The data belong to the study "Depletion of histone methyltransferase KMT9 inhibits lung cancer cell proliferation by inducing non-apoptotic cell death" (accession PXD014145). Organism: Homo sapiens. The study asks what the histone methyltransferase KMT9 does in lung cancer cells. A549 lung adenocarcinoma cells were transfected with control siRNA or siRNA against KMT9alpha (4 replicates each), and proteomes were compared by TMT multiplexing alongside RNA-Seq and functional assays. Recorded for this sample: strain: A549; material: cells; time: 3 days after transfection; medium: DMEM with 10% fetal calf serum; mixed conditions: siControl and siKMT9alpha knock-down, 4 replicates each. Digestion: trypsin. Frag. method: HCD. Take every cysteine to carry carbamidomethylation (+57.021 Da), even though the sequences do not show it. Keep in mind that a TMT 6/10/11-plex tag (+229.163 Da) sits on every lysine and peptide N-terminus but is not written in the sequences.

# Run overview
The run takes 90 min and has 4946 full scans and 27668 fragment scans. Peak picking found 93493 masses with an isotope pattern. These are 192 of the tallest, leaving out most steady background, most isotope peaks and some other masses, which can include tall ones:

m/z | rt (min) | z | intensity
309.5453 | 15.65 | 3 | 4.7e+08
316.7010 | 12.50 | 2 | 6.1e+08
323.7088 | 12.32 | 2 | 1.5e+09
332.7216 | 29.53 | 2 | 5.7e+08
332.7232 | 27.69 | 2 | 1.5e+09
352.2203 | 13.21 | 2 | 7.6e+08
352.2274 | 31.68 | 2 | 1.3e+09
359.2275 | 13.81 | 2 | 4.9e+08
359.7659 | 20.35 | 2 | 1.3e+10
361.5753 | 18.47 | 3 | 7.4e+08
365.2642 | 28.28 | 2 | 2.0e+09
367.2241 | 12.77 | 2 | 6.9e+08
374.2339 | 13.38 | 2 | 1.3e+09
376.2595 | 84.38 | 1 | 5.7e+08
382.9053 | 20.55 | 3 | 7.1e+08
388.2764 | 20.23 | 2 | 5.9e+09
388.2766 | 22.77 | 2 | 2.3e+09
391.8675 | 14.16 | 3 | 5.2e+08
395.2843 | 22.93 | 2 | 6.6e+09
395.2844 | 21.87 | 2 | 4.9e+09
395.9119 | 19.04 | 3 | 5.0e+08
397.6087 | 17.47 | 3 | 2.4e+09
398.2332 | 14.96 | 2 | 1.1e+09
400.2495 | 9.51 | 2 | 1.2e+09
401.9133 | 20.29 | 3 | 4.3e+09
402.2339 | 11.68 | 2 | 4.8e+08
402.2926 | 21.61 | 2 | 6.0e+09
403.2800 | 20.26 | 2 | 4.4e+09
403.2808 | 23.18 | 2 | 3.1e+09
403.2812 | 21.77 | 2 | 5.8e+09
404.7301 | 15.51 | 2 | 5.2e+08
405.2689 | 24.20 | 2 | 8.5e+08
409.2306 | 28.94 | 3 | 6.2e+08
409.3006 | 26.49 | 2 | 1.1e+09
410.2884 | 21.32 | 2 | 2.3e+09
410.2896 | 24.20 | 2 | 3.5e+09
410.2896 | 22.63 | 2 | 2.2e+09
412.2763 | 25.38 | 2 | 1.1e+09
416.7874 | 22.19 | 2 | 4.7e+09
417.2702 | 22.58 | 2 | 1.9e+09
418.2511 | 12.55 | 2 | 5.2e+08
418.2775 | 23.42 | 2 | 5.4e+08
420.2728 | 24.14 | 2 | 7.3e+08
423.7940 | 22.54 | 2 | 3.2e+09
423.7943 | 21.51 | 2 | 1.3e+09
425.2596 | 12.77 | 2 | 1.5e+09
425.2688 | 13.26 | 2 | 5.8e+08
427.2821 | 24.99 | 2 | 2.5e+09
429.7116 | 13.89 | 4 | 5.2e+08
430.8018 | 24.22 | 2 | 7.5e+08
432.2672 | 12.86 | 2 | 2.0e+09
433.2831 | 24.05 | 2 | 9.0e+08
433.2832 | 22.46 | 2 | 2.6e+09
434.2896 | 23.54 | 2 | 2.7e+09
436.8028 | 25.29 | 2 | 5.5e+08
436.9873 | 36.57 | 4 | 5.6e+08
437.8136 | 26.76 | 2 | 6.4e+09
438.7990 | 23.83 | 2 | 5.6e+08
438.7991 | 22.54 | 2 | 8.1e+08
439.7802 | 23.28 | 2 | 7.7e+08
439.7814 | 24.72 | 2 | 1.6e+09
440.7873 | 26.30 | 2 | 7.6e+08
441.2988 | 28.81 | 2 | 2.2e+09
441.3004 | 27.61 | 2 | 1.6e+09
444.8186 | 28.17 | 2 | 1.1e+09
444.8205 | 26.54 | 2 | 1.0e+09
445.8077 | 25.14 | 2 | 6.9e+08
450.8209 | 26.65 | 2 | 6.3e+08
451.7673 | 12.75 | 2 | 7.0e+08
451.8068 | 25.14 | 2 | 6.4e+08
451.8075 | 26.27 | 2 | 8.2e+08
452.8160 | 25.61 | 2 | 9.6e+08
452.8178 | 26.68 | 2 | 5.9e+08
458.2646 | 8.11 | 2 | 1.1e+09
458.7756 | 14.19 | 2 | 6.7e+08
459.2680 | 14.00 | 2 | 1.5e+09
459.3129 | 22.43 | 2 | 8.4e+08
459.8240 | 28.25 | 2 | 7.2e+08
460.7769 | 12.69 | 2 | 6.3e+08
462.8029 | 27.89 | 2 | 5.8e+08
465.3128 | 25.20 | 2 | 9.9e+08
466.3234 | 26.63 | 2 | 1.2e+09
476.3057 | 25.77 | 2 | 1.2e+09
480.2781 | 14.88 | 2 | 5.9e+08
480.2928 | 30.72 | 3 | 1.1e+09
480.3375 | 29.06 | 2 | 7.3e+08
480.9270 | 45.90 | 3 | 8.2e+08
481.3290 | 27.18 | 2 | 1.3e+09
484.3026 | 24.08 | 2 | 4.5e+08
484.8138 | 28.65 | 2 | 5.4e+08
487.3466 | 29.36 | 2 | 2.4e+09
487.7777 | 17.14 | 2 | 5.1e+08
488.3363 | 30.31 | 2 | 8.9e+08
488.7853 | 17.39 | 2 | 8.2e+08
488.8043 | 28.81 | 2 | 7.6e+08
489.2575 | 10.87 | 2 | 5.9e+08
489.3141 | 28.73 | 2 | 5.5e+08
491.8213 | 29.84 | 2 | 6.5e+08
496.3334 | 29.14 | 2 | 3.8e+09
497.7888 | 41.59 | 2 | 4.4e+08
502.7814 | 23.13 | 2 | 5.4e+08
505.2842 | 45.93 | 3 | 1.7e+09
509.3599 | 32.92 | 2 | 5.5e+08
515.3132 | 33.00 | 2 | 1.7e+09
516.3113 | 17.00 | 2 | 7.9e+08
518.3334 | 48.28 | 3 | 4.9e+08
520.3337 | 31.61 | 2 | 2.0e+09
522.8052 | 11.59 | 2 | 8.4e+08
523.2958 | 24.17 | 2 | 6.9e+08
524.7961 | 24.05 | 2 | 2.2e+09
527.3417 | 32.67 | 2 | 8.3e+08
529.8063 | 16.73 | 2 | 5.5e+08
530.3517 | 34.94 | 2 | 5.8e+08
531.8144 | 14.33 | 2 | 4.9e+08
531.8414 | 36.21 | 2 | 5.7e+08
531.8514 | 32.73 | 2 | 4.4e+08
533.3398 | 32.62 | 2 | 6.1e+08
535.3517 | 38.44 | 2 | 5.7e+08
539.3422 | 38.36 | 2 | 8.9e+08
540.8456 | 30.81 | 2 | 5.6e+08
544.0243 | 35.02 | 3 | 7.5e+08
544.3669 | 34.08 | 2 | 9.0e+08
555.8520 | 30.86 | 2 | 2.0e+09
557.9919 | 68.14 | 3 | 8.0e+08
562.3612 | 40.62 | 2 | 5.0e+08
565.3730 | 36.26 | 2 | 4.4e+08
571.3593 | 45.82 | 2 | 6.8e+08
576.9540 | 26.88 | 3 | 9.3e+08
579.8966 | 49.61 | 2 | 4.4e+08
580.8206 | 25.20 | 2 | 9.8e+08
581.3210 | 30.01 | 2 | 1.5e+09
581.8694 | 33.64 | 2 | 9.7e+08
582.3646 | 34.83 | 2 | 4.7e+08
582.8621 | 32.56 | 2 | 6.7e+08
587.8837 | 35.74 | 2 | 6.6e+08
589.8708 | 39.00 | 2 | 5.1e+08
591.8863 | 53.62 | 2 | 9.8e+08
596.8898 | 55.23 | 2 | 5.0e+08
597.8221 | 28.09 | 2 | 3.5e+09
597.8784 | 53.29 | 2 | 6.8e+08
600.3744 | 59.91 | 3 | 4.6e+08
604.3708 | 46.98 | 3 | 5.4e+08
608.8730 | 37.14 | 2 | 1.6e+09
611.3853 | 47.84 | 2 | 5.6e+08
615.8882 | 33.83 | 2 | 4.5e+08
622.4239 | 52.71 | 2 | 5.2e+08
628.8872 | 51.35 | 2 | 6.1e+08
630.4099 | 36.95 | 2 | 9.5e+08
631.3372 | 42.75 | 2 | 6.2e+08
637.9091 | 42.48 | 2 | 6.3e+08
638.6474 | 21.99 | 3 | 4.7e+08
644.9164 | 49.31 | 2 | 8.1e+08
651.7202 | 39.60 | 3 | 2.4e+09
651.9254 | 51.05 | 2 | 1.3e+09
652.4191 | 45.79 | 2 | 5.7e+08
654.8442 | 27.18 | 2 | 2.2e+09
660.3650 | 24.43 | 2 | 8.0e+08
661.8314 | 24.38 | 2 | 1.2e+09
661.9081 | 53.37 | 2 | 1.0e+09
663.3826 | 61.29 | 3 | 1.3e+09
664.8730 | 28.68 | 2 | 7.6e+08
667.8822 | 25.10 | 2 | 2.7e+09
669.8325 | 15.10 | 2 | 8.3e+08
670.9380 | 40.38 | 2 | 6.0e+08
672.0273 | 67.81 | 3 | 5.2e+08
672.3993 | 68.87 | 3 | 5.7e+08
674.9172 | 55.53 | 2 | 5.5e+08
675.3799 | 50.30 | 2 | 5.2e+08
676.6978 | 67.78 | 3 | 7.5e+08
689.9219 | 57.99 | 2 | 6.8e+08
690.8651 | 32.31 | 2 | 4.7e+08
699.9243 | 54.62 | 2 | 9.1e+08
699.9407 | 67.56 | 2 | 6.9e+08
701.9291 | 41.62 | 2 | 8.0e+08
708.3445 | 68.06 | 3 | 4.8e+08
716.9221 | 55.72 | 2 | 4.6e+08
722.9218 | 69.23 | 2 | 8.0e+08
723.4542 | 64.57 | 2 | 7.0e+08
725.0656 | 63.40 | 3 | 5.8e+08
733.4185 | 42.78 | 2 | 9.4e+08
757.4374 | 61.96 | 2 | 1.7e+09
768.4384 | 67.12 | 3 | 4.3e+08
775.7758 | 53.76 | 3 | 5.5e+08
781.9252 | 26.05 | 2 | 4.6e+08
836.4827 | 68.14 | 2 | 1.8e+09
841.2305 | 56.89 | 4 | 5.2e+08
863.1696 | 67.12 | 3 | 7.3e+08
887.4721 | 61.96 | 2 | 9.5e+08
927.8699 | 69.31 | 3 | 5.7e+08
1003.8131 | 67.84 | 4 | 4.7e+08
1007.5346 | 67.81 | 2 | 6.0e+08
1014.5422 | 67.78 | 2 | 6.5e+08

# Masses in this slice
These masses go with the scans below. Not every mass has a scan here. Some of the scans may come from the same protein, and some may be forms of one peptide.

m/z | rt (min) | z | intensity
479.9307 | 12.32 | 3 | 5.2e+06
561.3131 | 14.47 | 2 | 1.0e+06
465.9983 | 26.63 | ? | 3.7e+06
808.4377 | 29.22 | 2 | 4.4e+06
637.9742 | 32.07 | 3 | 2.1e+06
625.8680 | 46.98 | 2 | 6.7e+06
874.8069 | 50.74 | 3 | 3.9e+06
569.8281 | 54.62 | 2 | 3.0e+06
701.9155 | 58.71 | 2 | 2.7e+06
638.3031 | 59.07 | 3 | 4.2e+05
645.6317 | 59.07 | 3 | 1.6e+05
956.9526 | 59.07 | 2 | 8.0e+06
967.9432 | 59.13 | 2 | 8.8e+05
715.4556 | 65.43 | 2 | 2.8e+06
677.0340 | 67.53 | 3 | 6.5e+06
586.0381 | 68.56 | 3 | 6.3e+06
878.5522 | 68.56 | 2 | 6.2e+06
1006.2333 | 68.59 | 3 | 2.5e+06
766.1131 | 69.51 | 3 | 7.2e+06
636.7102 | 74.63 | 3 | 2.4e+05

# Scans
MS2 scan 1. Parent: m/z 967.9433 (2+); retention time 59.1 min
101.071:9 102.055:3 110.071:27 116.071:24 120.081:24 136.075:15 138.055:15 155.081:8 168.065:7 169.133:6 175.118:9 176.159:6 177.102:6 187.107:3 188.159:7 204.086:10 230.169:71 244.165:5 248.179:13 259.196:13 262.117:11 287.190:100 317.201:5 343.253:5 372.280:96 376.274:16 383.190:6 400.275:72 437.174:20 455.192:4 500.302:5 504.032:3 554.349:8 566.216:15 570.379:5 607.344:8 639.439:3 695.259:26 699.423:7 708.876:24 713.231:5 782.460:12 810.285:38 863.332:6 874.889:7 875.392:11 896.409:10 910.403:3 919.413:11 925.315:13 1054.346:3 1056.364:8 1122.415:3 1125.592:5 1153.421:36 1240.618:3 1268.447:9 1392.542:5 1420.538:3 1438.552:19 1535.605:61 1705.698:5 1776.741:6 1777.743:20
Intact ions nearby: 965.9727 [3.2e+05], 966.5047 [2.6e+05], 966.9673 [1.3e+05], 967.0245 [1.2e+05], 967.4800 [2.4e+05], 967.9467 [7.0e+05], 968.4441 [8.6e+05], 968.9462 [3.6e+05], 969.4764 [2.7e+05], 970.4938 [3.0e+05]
Proposed sequence: GIPGLDVEDDEEGGGGAP plus a sodium ion in place of a proton (+21.982 Da), site not determined (90%)
From: A-kinase anchor protein 8-like (AKAP8L, Q9ULX6)
Peak identities:
  116.071 y1
  187.107 y2
  566.216 y7
  695.259 y8
  810.285 y9
  925.315 y10
  1054.346 y11
  1153.421 y12
  1268.447 y13
  1438.552 y15
  1535.605 y16
  287.190 b1
  400.275 b2
  554.349 b4
  782.460 b6
  1125.592 b9
  1240.618 b10
  1420.538 y15-H2O
  259.196 a1
  372.280 a2
  155.081 int PG
  383.190 int PGLD
  102.055 Imm-E
  230.169 tag ion

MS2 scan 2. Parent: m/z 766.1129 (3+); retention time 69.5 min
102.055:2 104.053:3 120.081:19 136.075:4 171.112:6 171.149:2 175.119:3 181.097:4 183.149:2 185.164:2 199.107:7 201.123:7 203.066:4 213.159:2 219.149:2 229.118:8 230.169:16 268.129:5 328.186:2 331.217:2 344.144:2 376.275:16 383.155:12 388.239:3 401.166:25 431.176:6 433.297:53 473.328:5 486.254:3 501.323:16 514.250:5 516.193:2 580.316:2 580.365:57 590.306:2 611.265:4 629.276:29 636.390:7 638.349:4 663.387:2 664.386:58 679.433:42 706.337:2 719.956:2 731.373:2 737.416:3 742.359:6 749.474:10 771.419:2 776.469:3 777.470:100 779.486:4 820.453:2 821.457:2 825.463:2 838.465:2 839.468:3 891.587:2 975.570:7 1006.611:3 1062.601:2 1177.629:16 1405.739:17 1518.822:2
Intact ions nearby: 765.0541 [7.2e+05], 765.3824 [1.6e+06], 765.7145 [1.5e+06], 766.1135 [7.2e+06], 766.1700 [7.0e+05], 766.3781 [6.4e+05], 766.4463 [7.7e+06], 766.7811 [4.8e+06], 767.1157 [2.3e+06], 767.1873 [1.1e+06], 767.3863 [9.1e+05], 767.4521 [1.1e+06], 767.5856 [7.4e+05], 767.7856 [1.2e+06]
Proposed sequence: TGLYLPTSDIDLVVFGK (99%)
From: Terminal nucleotidyltransferase 4B (TENT4B, Q8NDF8) (or a close relative)
Peak identities:
  376.275 y1
  433.297 y2
  580.365 y3
  679.433 y4
  891.587 y6
  1006.611 y7
  331.217 b1
  388.239 b2
  501.323 b3
  664.386 b4
  777.470 b5
  975.570 b7
  1062.601 b8
  1177.629 b9
  1405.739 b11
  1518.822 b12
  473.328 a3
  636.390 a4
  749.474 a5
  171.112 int GL
  181.097 int PT-H2O
  185.164 int LV-CO
  199.107 int PT
  201.123 int DI-CO
  203.066 int SD
  213.159 int LV
  229.118 int DI
  328.186 int DLV
  344.144 int DID
  401.166 int PTSD
  431.176 int SDID
  514.250 int PTSDI
  629.276 int PTSDID
  120.081 Imm-F
  136.075 Imm-Y
  230.169 tag ion

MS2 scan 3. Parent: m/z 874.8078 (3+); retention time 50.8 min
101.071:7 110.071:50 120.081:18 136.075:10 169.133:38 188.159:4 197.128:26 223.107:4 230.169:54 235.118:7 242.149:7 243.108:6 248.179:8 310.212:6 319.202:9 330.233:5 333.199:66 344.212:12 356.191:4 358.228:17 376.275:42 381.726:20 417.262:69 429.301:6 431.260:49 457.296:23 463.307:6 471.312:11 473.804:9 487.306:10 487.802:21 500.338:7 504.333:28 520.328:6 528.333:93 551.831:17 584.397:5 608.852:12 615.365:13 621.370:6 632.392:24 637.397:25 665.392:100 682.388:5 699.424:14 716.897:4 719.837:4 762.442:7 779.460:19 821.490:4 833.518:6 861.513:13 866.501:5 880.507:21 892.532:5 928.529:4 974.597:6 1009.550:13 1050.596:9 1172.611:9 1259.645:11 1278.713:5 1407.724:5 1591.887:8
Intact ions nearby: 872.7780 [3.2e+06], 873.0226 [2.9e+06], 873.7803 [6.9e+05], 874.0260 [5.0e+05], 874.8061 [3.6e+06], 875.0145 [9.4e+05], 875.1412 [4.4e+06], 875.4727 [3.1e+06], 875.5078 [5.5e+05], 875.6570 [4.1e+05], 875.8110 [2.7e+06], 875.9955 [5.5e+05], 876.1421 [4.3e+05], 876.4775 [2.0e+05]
Proposed sequence: NLAHPVIQNFSYETFQQK (99%)
From: Telomeric repeat-binding factor 2 (TERF2, Q15554)
Peak identities:
  376.275 y1
  504.333 y2
  632.392 y3
  779.460 y4
  880.507 y5
  1009.550 y6
  1172.611 y7
  1259.645 y8
  344.212 b1
  457.296 b2
  528.333 b3
  665.392 b4
  333.199 b4^2+
  762.442 b5
  381.726 b5^2+
  861.513 b6
  431.260 b6^2+
  974.597 b7
  487.802 b7^2+
  551.831 b8^2+
  608.852 b9^2+
  682.388 b10^2+
  487.306 y2-NH3
  615.365 y3-NH3
  716.897 b11-H2O^2+
  429.301 a2
  500.338 a3
  637.397 a4
  833.518 a6
  169.133 int PV-CO
  197.128 int PV
  235.118 int HP
  242.149 int IQ
  243.108 int QN
  310.212 int PVI
  356.191 int IQN
  101.071 Imm-Q
  110.071 Imm-H
  120.081 Imm-F
  136.075 Imm-Y
  230.169 tag ion

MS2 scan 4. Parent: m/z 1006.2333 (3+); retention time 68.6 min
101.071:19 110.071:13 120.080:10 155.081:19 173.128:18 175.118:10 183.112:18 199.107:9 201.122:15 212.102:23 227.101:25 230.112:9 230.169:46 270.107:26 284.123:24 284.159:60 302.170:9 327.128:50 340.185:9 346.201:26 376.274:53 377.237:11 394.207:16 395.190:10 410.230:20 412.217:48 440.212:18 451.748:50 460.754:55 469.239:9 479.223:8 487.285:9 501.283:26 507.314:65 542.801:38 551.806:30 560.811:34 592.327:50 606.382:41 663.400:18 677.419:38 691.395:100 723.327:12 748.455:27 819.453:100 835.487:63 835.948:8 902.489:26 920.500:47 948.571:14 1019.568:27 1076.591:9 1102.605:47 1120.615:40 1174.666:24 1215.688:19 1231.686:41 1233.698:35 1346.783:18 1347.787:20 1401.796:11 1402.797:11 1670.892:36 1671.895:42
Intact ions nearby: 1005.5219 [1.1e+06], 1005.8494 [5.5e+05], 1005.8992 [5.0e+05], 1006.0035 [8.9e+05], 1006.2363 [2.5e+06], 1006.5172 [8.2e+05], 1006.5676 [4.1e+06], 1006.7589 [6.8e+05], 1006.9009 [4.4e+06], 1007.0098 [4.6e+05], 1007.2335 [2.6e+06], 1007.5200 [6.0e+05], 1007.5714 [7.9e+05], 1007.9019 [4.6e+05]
Proposed sequence: FTGGVQTVTLIPGDGIGPEISAAVMK (99%)
From: Isocitrate dehydrogenase [NAD] subunit alpha, mitochondrial (IDH3A, P50213)
Peak identities:
  376.274 y1
  507.314 y2
  606.382 y3
  677.419 y4
  748.455 y5
  835.487 y6
  948.571 y7
  1174.666 y9
  1231.686 y10
  1401.796 y12
  1670.892 y15
  835.948 y15^2+
  377.237 b1
  592.327 b4
  691.395 b5
  819.453 b6
  920.500 b7
  1019.568 b8
  1120.615 b9
  1233.698 b10
  1346.783 b11
  902.489 b7-H2O
  1102.605 b9-H2O
  1215.688 b10-H2O
  663.400 a5
  155.081 int PG
  173.128 int TV-CO
  183.112 int TV-H2O
  199.107 int PE-CO
  201.122 int TV
  212.102 int QT-H2O
  227.101 int PE
  230.112 int QT
  270.107 int PGD
  284.123 int GPE
  284.159 int TVT-H2O
  302.170 int TVT
  327.128 int PGDG
  340.185 int PEI
  440.212 int PGDGI
  101.071 Imm-Q
  120.080 Imm-F
  230.169 tag ion
  1347.787 b11 iso1
  1402.797 y12 iso1
  1671.895 y15 iso1

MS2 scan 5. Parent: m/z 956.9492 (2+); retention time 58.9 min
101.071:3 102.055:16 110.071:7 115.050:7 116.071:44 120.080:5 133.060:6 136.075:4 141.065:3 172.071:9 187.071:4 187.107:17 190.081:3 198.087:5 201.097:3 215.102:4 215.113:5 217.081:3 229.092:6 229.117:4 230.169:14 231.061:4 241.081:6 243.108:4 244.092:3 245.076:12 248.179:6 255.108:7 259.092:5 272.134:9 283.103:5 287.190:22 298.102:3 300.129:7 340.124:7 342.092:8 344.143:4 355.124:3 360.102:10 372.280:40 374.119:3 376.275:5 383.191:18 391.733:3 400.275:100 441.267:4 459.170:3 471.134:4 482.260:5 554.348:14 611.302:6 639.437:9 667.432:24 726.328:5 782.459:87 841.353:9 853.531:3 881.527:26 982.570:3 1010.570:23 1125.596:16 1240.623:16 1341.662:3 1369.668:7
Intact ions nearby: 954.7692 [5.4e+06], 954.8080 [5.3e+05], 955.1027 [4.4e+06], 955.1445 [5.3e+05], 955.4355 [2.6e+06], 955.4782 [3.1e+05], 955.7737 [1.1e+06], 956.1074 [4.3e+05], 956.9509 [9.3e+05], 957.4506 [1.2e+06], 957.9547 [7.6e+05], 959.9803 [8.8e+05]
Relative to scan 1, the neutral mass is about 21.99 Da lighter. Shared peaks include scan 1's b1, b2, b4, b6, b9, b10, y1 and y2.
Proposed sequence: GIPGLDVEDDEEGGGGAP (99%)
From: A-kinase anchor protein 8-like (AKAP8L, Q9ULX6)
Peak identities:
  116.071 y1
  187.107 y2
  287.190 b1
  400.275 b2
  554.348 b4
  667.432 b5
  782.459 b6
  881.527 b7
  1010.570 b8
  1125.596 b9
  1240.623 b10
  1369.668 b11
  372.280 a2
  639.437 a5
  853.531 a7
  982.570 a8
  1341.662 a11
  115.050 int GG
  172.071 int GGG
  187.071 int EG
  215.102 int DV
  217.081 int ED-CO
  229.092 int GGGG
  229.117 int LD
  231.061 int DD
  241.081 int EE-H2O
  243.108 int GGGA
  244.092 int EGG
  245.076 int ED
  259.092 int EE
  342.092 int EDD-H2O
  344.143 int DVE
  360.102 int EDD
  374.119 int DEE
  383.191 int PGLD
  459.170 int DVED
  482.260 int PGLDV
  611.302 int PGLDVE
  102.055 Imm-E
  230.169 tag ion

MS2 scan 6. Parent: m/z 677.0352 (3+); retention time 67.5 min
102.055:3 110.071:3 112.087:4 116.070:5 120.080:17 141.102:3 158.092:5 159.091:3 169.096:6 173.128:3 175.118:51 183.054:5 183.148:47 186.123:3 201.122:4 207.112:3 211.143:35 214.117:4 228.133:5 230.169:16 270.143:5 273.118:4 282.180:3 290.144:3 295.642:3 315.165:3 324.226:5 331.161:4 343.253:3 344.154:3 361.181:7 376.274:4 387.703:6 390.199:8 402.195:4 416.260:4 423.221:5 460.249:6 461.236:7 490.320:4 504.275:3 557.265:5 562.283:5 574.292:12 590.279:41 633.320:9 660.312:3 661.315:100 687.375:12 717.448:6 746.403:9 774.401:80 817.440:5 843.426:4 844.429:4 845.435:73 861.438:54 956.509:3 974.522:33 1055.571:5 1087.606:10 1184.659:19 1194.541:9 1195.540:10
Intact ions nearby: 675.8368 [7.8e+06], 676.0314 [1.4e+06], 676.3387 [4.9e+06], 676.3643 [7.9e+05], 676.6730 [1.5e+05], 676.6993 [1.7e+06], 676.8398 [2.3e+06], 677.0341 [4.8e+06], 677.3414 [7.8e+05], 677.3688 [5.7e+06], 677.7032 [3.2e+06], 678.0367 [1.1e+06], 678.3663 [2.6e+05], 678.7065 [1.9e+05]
Proposed sequence: CAEALAPLLSSLNVADR (99%)
From: Serine/threonine-protein phosphatase 6 regulatory ankyrin repeat subunit C (ANKRD52, Q8NB46)
Peak identities:
  175.118 y1
  290.144 y2
  361.181 y3
  460.249 y4
  574.292 y5
  687.375 y6
  387.703 y7^2+
  861.438 y8
  974.522 y9
  1087.606 y10
  1184.659 y11
  390.199 b1
  461.236 b2
  590.279 b3
  661.315 b4
  774.401 b5
  845.435 b6
  1055.571 b8
  158.092 y1-NH3
  273.118 y2-NH3
  344.154 y3-NH3
  557.265 y5-NH3
  843.426 y8-H2O
  956.509 y9-H2O
  562.283 a3
  633.320 a4
  746.403 a5
  817.440 a6
  141.102 int AP-CO
  169.096 int AP
  173.128 int LS-CO
  183.148 int PL-CO
  186.123 int NV-CO
  201.122 int LS
  211.143 int PL
  214.117 int NV
  228.133 int LN
  282.180 int LAP
  315.165 int SLN
  324.226 int PLL
  402.195 int SSLN
  102.055 Imm-E
  112.087 Imm-R-NH3
  230.169 tag ion
  844.429 y8-H2O iso1

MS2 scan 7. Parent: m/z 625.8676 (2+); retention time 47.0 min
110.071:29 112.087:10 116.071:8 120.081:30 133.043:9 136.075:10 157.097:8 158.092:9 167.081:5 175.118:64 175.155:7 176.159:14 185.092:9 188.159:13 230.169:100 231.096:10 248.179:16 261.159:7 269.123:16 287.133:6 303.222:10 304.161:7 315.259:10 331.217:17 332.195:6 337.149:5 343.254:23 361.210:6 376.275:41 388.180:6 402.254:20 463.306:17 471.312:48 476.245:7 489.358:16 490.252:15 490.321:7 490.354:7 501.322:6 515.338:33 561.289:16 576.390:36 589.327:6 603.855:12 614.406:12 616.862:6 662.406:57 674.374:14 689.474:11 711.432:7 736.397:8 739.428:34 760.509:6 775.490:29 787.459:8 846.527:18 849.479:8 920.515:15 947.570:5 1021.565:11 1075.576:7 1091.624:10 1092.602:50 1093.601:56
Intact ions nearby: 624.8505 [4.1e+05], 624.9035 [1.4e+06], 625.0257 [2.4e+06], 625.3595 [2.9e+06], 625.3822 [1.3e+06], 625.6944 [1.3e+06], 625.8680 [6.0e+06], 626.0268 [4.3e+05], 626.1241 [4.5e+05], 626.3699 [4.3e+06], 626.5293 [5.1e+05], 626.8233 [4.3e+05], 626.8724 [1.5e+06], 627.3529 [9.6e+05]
Proposed sequence: TALFLATER (99%)
From: Serine/threonine-protein phosphatase 6 regulatory ankyrin repeat subunit C (ANKRD52, Q8NB46)
Peak identities:
  175.118 y1
  304.161 y2
  476.245 y4
  589.327 y5
  736.397 y6
  849.479 y7
  920.515 y8
  331.217 b1
  402.254 b2
  515.338 b3
  662.406 b4
  775.490 b5
  846.527 b6
  947.570 b7
  158.092 y1-NH3
  287.133 y2-NH3
  388.180 y3-NH3
  303.222 a1
  616.862 parent-H2O^2+
  332.195 int ALF
  112.087 Imm-R-NH3
  120.081 Imm-F
  230.169 tag ion

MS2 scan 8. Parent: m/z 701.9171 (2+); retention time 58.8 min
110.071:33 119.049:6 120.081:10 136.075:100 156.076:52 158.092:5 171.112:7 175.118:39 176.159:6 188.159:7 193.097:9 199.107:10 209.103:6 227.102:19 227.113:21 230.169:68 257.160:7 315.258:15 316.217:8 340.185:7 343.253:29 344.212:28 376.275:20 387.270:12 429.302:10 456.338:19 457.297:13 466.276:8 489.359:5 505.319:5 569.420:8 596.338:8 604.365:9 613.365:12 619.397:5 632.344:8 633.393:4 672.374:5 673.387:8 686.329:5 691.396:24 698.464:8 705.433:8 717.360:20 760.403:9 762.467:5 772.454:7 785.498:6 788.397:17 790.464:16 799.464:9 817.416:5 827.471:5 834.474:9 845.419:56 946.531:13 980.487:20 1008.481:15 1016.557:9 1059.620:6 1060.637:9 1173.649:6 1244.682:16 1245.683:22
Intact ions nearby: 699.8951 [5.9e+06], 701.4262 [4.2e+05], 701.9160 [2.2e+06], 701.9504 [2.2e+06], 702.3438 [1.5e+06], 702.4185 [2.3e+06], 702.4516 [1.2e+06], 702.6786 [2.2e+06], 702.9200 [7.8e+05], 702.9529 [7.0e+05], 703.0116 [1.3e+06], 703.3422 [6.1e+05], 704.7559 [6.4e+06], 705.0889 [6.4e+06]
Proposed sequence: NIFSVPEIVR (99%)
From: Exocyst complex component 3 (EXOC3, O60645)
Peak identities:
  175.118 y1
  387.270 y3
  613.365 y5
  799.464 y7
  946.531 y8
  1059.620 y9
  344.212 b1
  457.297 b2
  604.365 b3
  691.396 b4
  790.464 b5
  1016.557 b7
  158.092 y1-NH3
  257.160 y2-NH3
  596.338 y5-NH3
  673.387 b4-H2O
  772.454 b5-H2O
  316.217 a1
  429.302 a2
  762.467 a5
  340.185 int PEI
  120.081 Imm-F
  230.169 tag ion
Likely also present: LLIESLEK [z=2] - y1 376.275, b2 456.338, y2 505.319, b3 569.420, b4 698.464, y4 705.433, b5 785.498, y5 834.474, y7 1060.637

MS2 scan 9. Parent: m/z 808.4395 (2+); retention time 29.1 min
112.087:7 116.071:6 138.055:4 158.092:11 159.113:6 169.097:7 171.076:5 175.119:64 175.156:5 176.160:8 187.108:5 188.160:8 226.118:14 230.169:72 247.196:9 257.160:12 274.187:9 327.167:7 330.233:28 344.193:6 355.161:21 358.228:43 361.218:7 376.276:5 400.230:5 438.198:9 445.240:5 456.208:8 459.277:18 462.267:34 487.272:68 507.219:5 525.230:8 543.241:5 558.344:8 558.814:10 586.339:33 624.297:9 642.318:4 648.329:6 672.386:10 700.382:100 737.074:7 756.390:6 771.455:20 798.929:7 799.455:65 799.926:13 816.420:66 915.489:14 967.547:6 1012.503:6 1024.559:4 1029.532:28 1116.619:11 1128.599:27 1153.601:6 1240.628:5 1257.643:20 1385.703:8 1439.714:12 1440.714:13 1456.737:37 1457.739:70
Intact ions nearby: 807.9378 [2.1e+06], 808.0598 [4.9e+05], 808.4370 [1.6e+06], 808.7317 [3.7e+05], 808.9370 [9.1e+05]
Proposed sequence: QEVNVPAGETSVR with an M+1 precursor (90%)
Peak identities:
  175.119 y1
  274.187 y2
  361.218 y3
  462.267 y4
  648.329 y6
  816.420 y8
  915.489 y9
  1029.532 y10
  1128.599 y11
  1257.643 y12
  358.228 b1
  487.272 b2
  586.339 b3
  700.382 b4
  799.455 b5
  967.547 b7
  1024.559 b8
  1153.601 b9
  158.092 y1-NH3
  257.160 y2-NH3
  344.193 y3-NH3
  445.240 y4-NH3
  1012.503 y10-NH3
  330.233 a1
  459.277 a2
  558.344 a3
  672.386 a4
  771.455 a5
  798.929 parent-H2O^2+
  159.113 int SV-CO
  169.097 int PA
  187.108 int SV
  226.118 int PAG
  355.161 int PAGE
  456.208 int PAGET
  543.241 int PAGETS
  112.087 Imm-R-NH3
  230.169 tag ion

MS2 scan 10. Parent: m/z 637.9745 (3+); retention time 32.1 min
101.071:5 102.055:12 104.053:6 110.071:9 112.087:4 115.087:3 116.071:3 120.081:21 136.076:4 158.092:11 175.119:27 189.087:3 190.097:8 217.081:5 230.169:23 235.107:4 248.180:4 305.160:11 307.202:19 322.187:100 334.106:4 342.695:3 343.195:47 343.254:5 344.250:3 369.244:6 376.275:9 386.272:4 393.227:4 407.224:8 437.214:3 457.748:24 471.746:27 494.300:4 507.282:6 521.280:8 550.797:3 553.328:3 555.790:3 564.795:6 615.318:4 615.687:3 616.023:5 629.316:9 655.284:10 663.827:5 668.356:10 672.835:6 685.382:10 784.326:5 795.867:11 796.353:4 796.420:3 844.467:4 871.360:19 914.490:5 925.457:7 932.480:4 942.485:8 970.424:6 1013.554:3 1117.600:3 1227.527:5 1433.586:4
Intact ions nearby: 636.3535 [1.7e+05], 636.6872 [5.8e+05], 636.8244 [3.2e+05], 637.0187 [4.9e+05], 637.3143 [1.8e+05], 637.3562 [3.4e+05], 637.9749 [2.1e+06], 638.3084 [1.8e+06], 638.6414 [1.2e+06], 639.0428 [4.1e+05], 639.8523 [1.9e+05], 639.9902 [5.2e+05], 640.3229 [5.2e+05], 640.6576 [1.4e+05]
Proposed sequence: RPSDQEVSESMDFR (99%)
From: Proto-oncogene c-Rel (REL, Q04864)
Peak identities:
  175.119 y1
  322.187 y2
  437.214 y3
  655.284 y5
  784.326 y6
  871.360 y7
  970.424 y8
  1227.527 y10
  386.272 b1
  685.382 b4
  343.195 b4^2+
  407.224 b5^2+
  942.485 b6
  471.746 b6^2+
  521.280 b7^2+
  564.795 b8^2+
  629.316 b9^2+
  672.835 b10^2+
  795.867 b12^2+
  158.092 y1-NH3
  305.160 y2-NH3
  553.328 b3-NH3
  668.356 b4-NH3
  796.420 b5-NH3
  925.457 b6-NH3
  555.790 b8-H2O^2+
  663.827 b10-H2O^2+
  914.490 a6
  189.087 int SE-CO
  217.081 int SE
  334.106 int SMD
  101.071 Imm-Q
  102.055 Imm-E
  104.053 Imm-M
  112.087 Imm-R-NH3
  120.081 Imm-F
  230.169 tag ion

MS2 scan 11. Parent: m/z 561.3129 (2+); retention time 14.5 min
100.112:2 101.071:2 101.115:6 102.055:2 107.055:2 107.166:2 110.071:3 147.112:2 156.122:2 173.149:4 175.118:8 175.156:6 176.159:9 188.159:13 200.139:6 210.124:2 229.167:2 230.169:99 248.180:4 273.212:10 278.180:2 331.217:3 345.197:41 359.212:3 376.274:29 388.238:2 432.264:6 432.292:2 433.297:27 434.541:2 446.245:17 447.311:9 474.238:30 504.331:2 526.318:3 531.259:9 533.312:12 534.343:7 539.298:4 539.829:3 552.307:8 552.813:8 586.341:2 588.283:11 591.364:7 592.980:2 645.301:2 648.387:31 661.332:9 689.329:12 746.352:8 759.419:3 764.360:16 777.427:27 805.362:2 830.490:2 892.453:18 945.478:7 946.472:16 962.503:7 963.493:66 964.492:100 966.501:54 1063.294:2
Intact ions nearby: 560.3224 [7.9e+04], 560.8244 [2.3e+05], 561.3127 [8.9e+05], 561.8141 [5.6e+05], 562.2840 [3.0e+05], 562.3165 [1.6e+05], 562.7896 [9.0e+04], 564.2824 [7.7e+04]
Proposed sequence: DEGGTGK (99%)
From: Protein ELYS (AHCTF1, Q8WYP5)
Peak identities:
  376.274 y1
  433.297 y2
  534.343 y3
  591.364 y4
  648.387 y5
  777.427 y6
  345.197 b1
  474.238 b2
  531.259 b3
  588.283 b4
  689.329 b5
  746.352 b6
  759.419 y6-H2O
  446.245 a2
  661.332 a5
  552.307 parent-H2O^2+
  102.055 Imm-E
  230.169 tag ion
  552.813 parent-H2O^2+ iso1

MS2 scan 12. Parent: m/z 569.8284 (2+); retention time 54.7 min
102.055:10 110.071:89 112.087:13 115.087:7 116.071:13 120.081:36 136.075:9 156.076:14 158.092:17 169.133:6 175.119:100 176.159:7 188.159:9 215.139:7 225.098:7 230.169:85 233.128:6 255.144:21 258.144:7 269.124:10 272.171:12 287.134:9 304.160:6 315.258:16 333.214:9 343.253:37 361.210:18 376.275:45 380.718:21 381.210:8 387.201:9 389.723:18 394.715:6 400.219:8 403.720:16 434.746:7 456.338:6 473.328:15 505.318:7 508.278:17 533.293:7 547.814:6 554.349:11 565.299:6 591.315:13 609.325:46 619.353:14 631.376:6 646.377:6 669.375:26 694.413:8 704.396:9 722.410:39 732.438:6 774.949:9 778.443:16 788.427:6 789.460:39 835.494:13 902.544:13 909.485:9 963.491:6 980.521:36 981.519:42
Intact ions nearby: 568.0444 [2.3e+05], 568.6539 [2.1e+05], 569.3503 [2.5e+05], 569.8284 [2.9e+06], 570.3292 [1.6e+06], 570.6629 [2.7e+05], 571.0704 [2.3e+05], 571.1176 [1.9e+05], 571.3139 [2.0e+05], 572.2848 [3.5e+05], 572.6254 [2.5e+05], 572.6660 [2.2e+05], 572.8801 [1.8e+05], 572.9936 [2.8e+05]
Proposed sequence: MFTILER (99%)
From: Exocyst complex component 3 (EXOC3, O60645)
Peak identities:
  175.119 y1
  304.160 y2
  631.376 y5
  778.443 y6
  389.723 y6^2+
  361.210 b1
  508.278 b2
  609.325 b3
  722.410 b4
  835.494 b5
  158.092 y1-NH3
  287.134 y2-NH3
  400.219 y3-NH3
  380.718 y6-H2O^2+
  381.210 y6-NH3^2+
  591.315 b3-H2O
  704.396 b4-H2O
  333.214 a1
  694.413 a4
  102.055 Imm-E
  112.087 Imm-R-NH3
  120.081 Imm-F
  230.169 tag ion

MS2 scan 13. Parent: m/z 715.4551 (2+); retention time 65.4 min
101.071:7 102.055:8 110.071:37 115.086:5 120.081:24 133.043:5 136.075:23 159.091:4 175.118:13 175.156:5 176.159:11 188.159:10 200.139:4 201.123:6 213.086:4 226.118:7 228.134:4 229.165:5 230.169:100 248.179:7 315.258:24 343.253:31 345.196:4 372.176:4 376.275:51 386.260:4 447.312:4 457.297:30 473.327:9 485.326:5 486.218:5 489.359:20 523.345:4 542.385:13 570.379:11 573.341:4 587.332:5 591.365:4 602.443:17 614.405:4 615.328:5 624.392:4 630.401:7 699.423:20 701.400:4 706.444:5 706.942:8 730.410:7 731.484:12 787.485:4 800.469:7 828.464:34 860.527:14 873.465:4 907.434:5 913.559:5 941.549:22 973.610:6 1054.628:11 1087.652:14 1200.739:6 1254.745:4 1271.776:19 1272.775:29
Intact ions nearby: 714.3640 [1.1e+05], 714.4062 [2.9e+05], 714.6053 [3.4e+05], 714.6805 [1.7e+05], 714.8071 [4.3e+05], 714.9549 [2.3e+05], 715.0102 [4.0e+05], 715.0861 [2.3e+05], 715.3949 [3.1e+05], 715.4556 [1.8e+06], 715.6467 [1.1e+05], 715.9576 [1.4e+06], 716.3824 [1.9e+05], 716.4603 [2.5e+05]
Proposed sequence: LNIEELLK (99%)
From: Protein ELYS (AHCTF1, Q8WYP5)
Peak identities:
  376.275 y1
  489.359 y2
  602.443 y3
  731.484 y4
  860.527 y5
  973.610 y6
  1087.652 y7
  343.253 b1
  457.297 b2
  570.379 b3
  699.423 b4
  828.464 b5
  941.549 b6
  1054.628 b7
  315.258 a1
  542.385 a3
  800.469 a5
  913.559 a6
  706.444 parent-H2O^2+
  706.942 parent-NH3^2+
  200.139 int NI-CO
  228.134 int NI
  372.176 int IEE
  486.218 int NIEE
  102.055 Imm-E
  230.169 tag ion

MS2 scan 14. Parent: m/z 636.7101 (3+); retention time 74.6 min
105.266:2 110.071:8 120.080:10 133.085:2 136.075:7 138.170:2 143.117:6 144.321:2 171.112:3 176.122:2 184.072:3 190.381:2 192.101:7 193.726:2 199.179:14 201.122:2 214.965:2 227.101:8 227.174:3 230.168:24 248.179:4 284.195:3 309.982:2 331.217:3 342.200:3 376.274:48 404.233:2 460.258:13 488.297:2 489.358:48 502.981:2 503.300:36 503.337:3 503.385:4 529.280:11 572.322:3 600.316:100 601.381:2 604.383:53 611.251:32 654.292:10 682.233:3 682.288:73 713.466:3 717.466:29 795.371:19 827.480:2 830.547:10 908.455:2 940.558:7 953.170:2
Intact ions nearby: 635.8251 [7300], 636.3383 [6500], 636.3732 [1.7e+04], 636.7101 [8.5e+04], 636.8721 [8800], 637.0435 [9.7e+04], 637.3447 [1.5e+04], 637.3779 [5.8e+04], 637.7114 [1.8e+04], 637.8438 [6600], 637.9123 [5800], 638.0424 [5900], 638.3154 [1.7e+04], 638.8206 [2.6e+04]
Proposed sequence: unknown

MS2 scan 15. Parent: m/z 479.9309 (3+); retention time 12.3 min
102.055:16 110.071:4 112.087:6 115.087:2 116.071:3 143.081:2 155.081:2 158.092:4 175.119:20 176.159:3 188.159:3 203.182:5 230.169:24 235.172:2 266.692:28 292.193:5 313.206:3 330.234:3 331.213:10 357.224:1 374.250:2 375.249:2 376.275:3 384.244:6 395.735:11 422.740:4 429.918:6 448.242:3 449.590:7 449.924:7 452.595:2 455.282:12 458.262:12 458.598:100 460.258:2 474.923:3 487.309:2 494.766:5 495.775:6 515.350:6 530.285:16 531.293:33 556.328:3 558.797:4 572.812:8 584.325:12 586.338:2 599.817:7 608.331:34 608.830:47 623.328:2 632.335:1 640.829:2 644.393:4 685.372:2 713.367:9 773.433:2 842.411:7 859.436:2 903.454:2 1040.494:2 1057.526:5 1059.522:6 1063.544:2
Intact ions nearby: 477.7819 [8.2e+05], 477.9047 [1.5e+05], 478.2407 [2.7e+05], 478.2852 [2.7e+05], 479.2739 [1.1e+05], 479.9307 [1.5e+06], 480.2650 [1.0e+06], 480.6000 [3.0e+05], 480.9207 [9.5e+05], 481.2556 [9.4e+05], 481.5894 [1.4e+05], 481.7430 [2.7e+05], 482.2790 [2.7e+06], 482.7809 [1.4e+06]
Proposed sequence: M[+15.9949]AAEEEKR (99%)
From: Adenylosuccinate lyase (ADSL, P30566)
Peak identities:
  175.119 y1
  266.692 y2^2+
  331.213 y3^2+
  395.735 y4^2+
  460.258 y5^2+
  495.775 y6^2+
  531.293 y7^2+
  448.242 b2
  632.335 b7^2+
  158.092 y1-NH3
  515.350 y2-NH3
  644.393 y3-NH3
  773.433 y4-NH3
  384.244 b2-CH4SO
  455.282 b3-CH4SO
  584.325 b4-CH4SO
  713.367 b5-CH4SO
  842.411 b6-CH4SO
  623.328 b7-H2O^2+
  458.598 parent-CH4SO^3+
  102.055 Imm-E
  112.087 Imm-R-NH3
  230.169 tag ion

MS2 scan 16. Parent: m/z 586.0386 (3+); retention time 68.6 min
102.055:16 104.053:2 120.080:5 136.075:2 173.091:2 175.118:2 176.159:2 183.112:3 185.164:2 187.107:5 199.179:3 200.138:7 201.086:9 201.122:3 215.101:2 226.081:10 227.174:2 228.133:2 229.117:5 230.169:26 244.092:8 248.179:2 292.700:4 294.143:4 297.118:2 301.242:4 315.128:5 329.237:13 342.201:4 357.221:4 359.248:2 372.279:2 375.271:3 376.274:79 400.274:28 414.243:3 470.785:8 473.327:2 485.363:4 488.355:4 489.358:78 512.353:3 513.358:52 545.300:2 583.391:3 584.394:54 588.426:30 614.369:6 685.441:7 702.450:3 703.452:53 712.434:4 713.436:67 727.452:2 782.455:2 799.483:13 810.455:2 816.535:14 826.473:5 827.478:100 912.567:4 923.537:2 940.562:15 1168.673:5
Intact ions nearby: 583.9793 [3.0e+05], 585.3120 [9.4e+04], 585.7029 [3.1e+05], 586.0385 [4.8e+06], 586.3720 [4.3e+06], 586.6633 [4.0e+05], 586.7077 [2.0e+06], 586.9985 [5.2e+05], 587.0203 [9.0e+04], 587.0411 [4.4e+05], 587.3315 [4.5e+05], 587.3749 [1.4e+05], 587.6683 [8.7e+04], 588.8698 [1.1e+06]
Proposed sequence: VAIAENLLDVIK (99%)
From: Protein ELYS (AHCTF1, Q8WYP5)
Peak identities:
  376.274 y1
  489.358 y2
  588.426 y3
  703.452 y4
  816.535 y5
  329.237 b1
  400.274 b2
  513.358 b3
  584.394 b4
  713.436 b5
  827.478 b6
  940.562 b7
  1168.673 b9
  359.248 y1-NH3
  685.441 y4-H2O
  810.455 b6-NH3
  923.537 b7-NH3
  301.242 a1
  372.279 a2
  485.363 a3
  799.483 a6
  912.567 a7
  173.091 int AE-CO
  187.107 int DV-CO
  199.179 int LL-CO
  200.138 int NL-CO
  201.086 int AE
  201.122 int LD-CO
  215.101 int DV
  226.081 int EN-H2O
  227.174 int LL
  228.133 int NL
  229.117 int LD
  244.092 int EN
  297.118 int AEN-H2O
  315.128 int AEN
  342.201 int LLD
  102.055 Imm-E
  230.169 tag ion

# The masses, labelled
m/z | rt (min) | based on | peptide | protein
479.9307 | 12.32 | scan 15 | M[+15.9949]AAEEEKR | ADSL
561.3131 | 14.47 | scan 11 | DEGGTGK | AHCTF1
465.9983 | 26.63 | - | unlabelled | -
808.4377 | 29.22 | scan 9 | QEVNVPAGETSVR with an M+1 precursor | -
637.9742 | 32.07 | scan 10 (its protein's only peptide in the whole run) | RPSDQEVSESMDFR | REL (rests on one peptide)
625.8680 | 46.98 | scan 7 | TALFLATER | ANKRD52
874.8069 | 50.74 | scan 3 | NLAHPVIQNFSYETFQQK | TERF2
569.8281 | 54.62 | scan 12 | MFTILER | EXOC3
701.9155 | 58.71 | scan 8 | NIFSVPEIVR | EXOC3
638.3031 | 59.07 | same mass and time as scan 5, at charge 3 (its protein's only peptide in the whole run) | GIPGLDVEDDEEGGGGAP | AKAP8L (rests on one peptide)
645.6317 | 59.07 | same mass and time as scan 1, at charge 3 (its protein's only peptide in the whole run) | GIPGLDVEDDEEGGGGAP plus a sodium ion in place of a proton (+21.982 Da), site not determined | AKAP8L (rests on one peptide)
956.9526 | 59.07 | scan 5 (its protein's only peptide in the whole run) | GIPGLDVEDDEEGGGGAP | AKAP8L (rests on one peptide)
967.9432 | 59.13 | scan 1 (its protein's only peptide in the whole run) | GIPGLDVEDDEEGGGGAP, carrying a sodium ion in place of a proton (+21.982 Da) at an undetermined site | AKAP8L (rests on one peptide)
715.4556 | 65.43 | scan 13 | LNIEELLK | AHCTF1
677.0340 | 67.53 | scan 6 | CAEALAPLLSSLNVADR | ANKRD52
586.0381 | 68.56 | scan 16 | VAIAENLLDVIK | AHCTF1
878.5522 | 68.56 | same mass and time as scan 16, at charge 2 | VAIAENLLDVIK | AHCTF1
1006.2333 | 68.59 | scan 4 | FTGGVQTVTLIPGDGIGPEISAAVMK | IDH3A
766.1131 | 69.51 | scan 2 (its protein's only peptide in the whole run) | TGLYLPTSDIDLVVFGK | TENT4B (or a close relative) (rests on one peptide)
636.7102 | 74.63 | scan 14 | unlabelled | -

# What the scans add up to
- Scans 6 and 7: 2 peptides of Serine/threonine-protein phosphatase 6 regulatory ankyrin repeat subunit C (ANKRD52, Q8NB46). These scans cover residues 122-138 and 620-628 of its 1076 residues.
- Scans 8 and 12: 2 peptides of Exocyst complex component 3 (EXOC3, O60645). These scans cover residues 118-127 and 248-254 of its 745 residues.
- Scans 11, 13 and 16: 3 peptides of Protein ELYS (AHCTF1, Q8WYP5). These scans cover residues 743-749, 903-910 and 1666-1677 of its 2266 residues.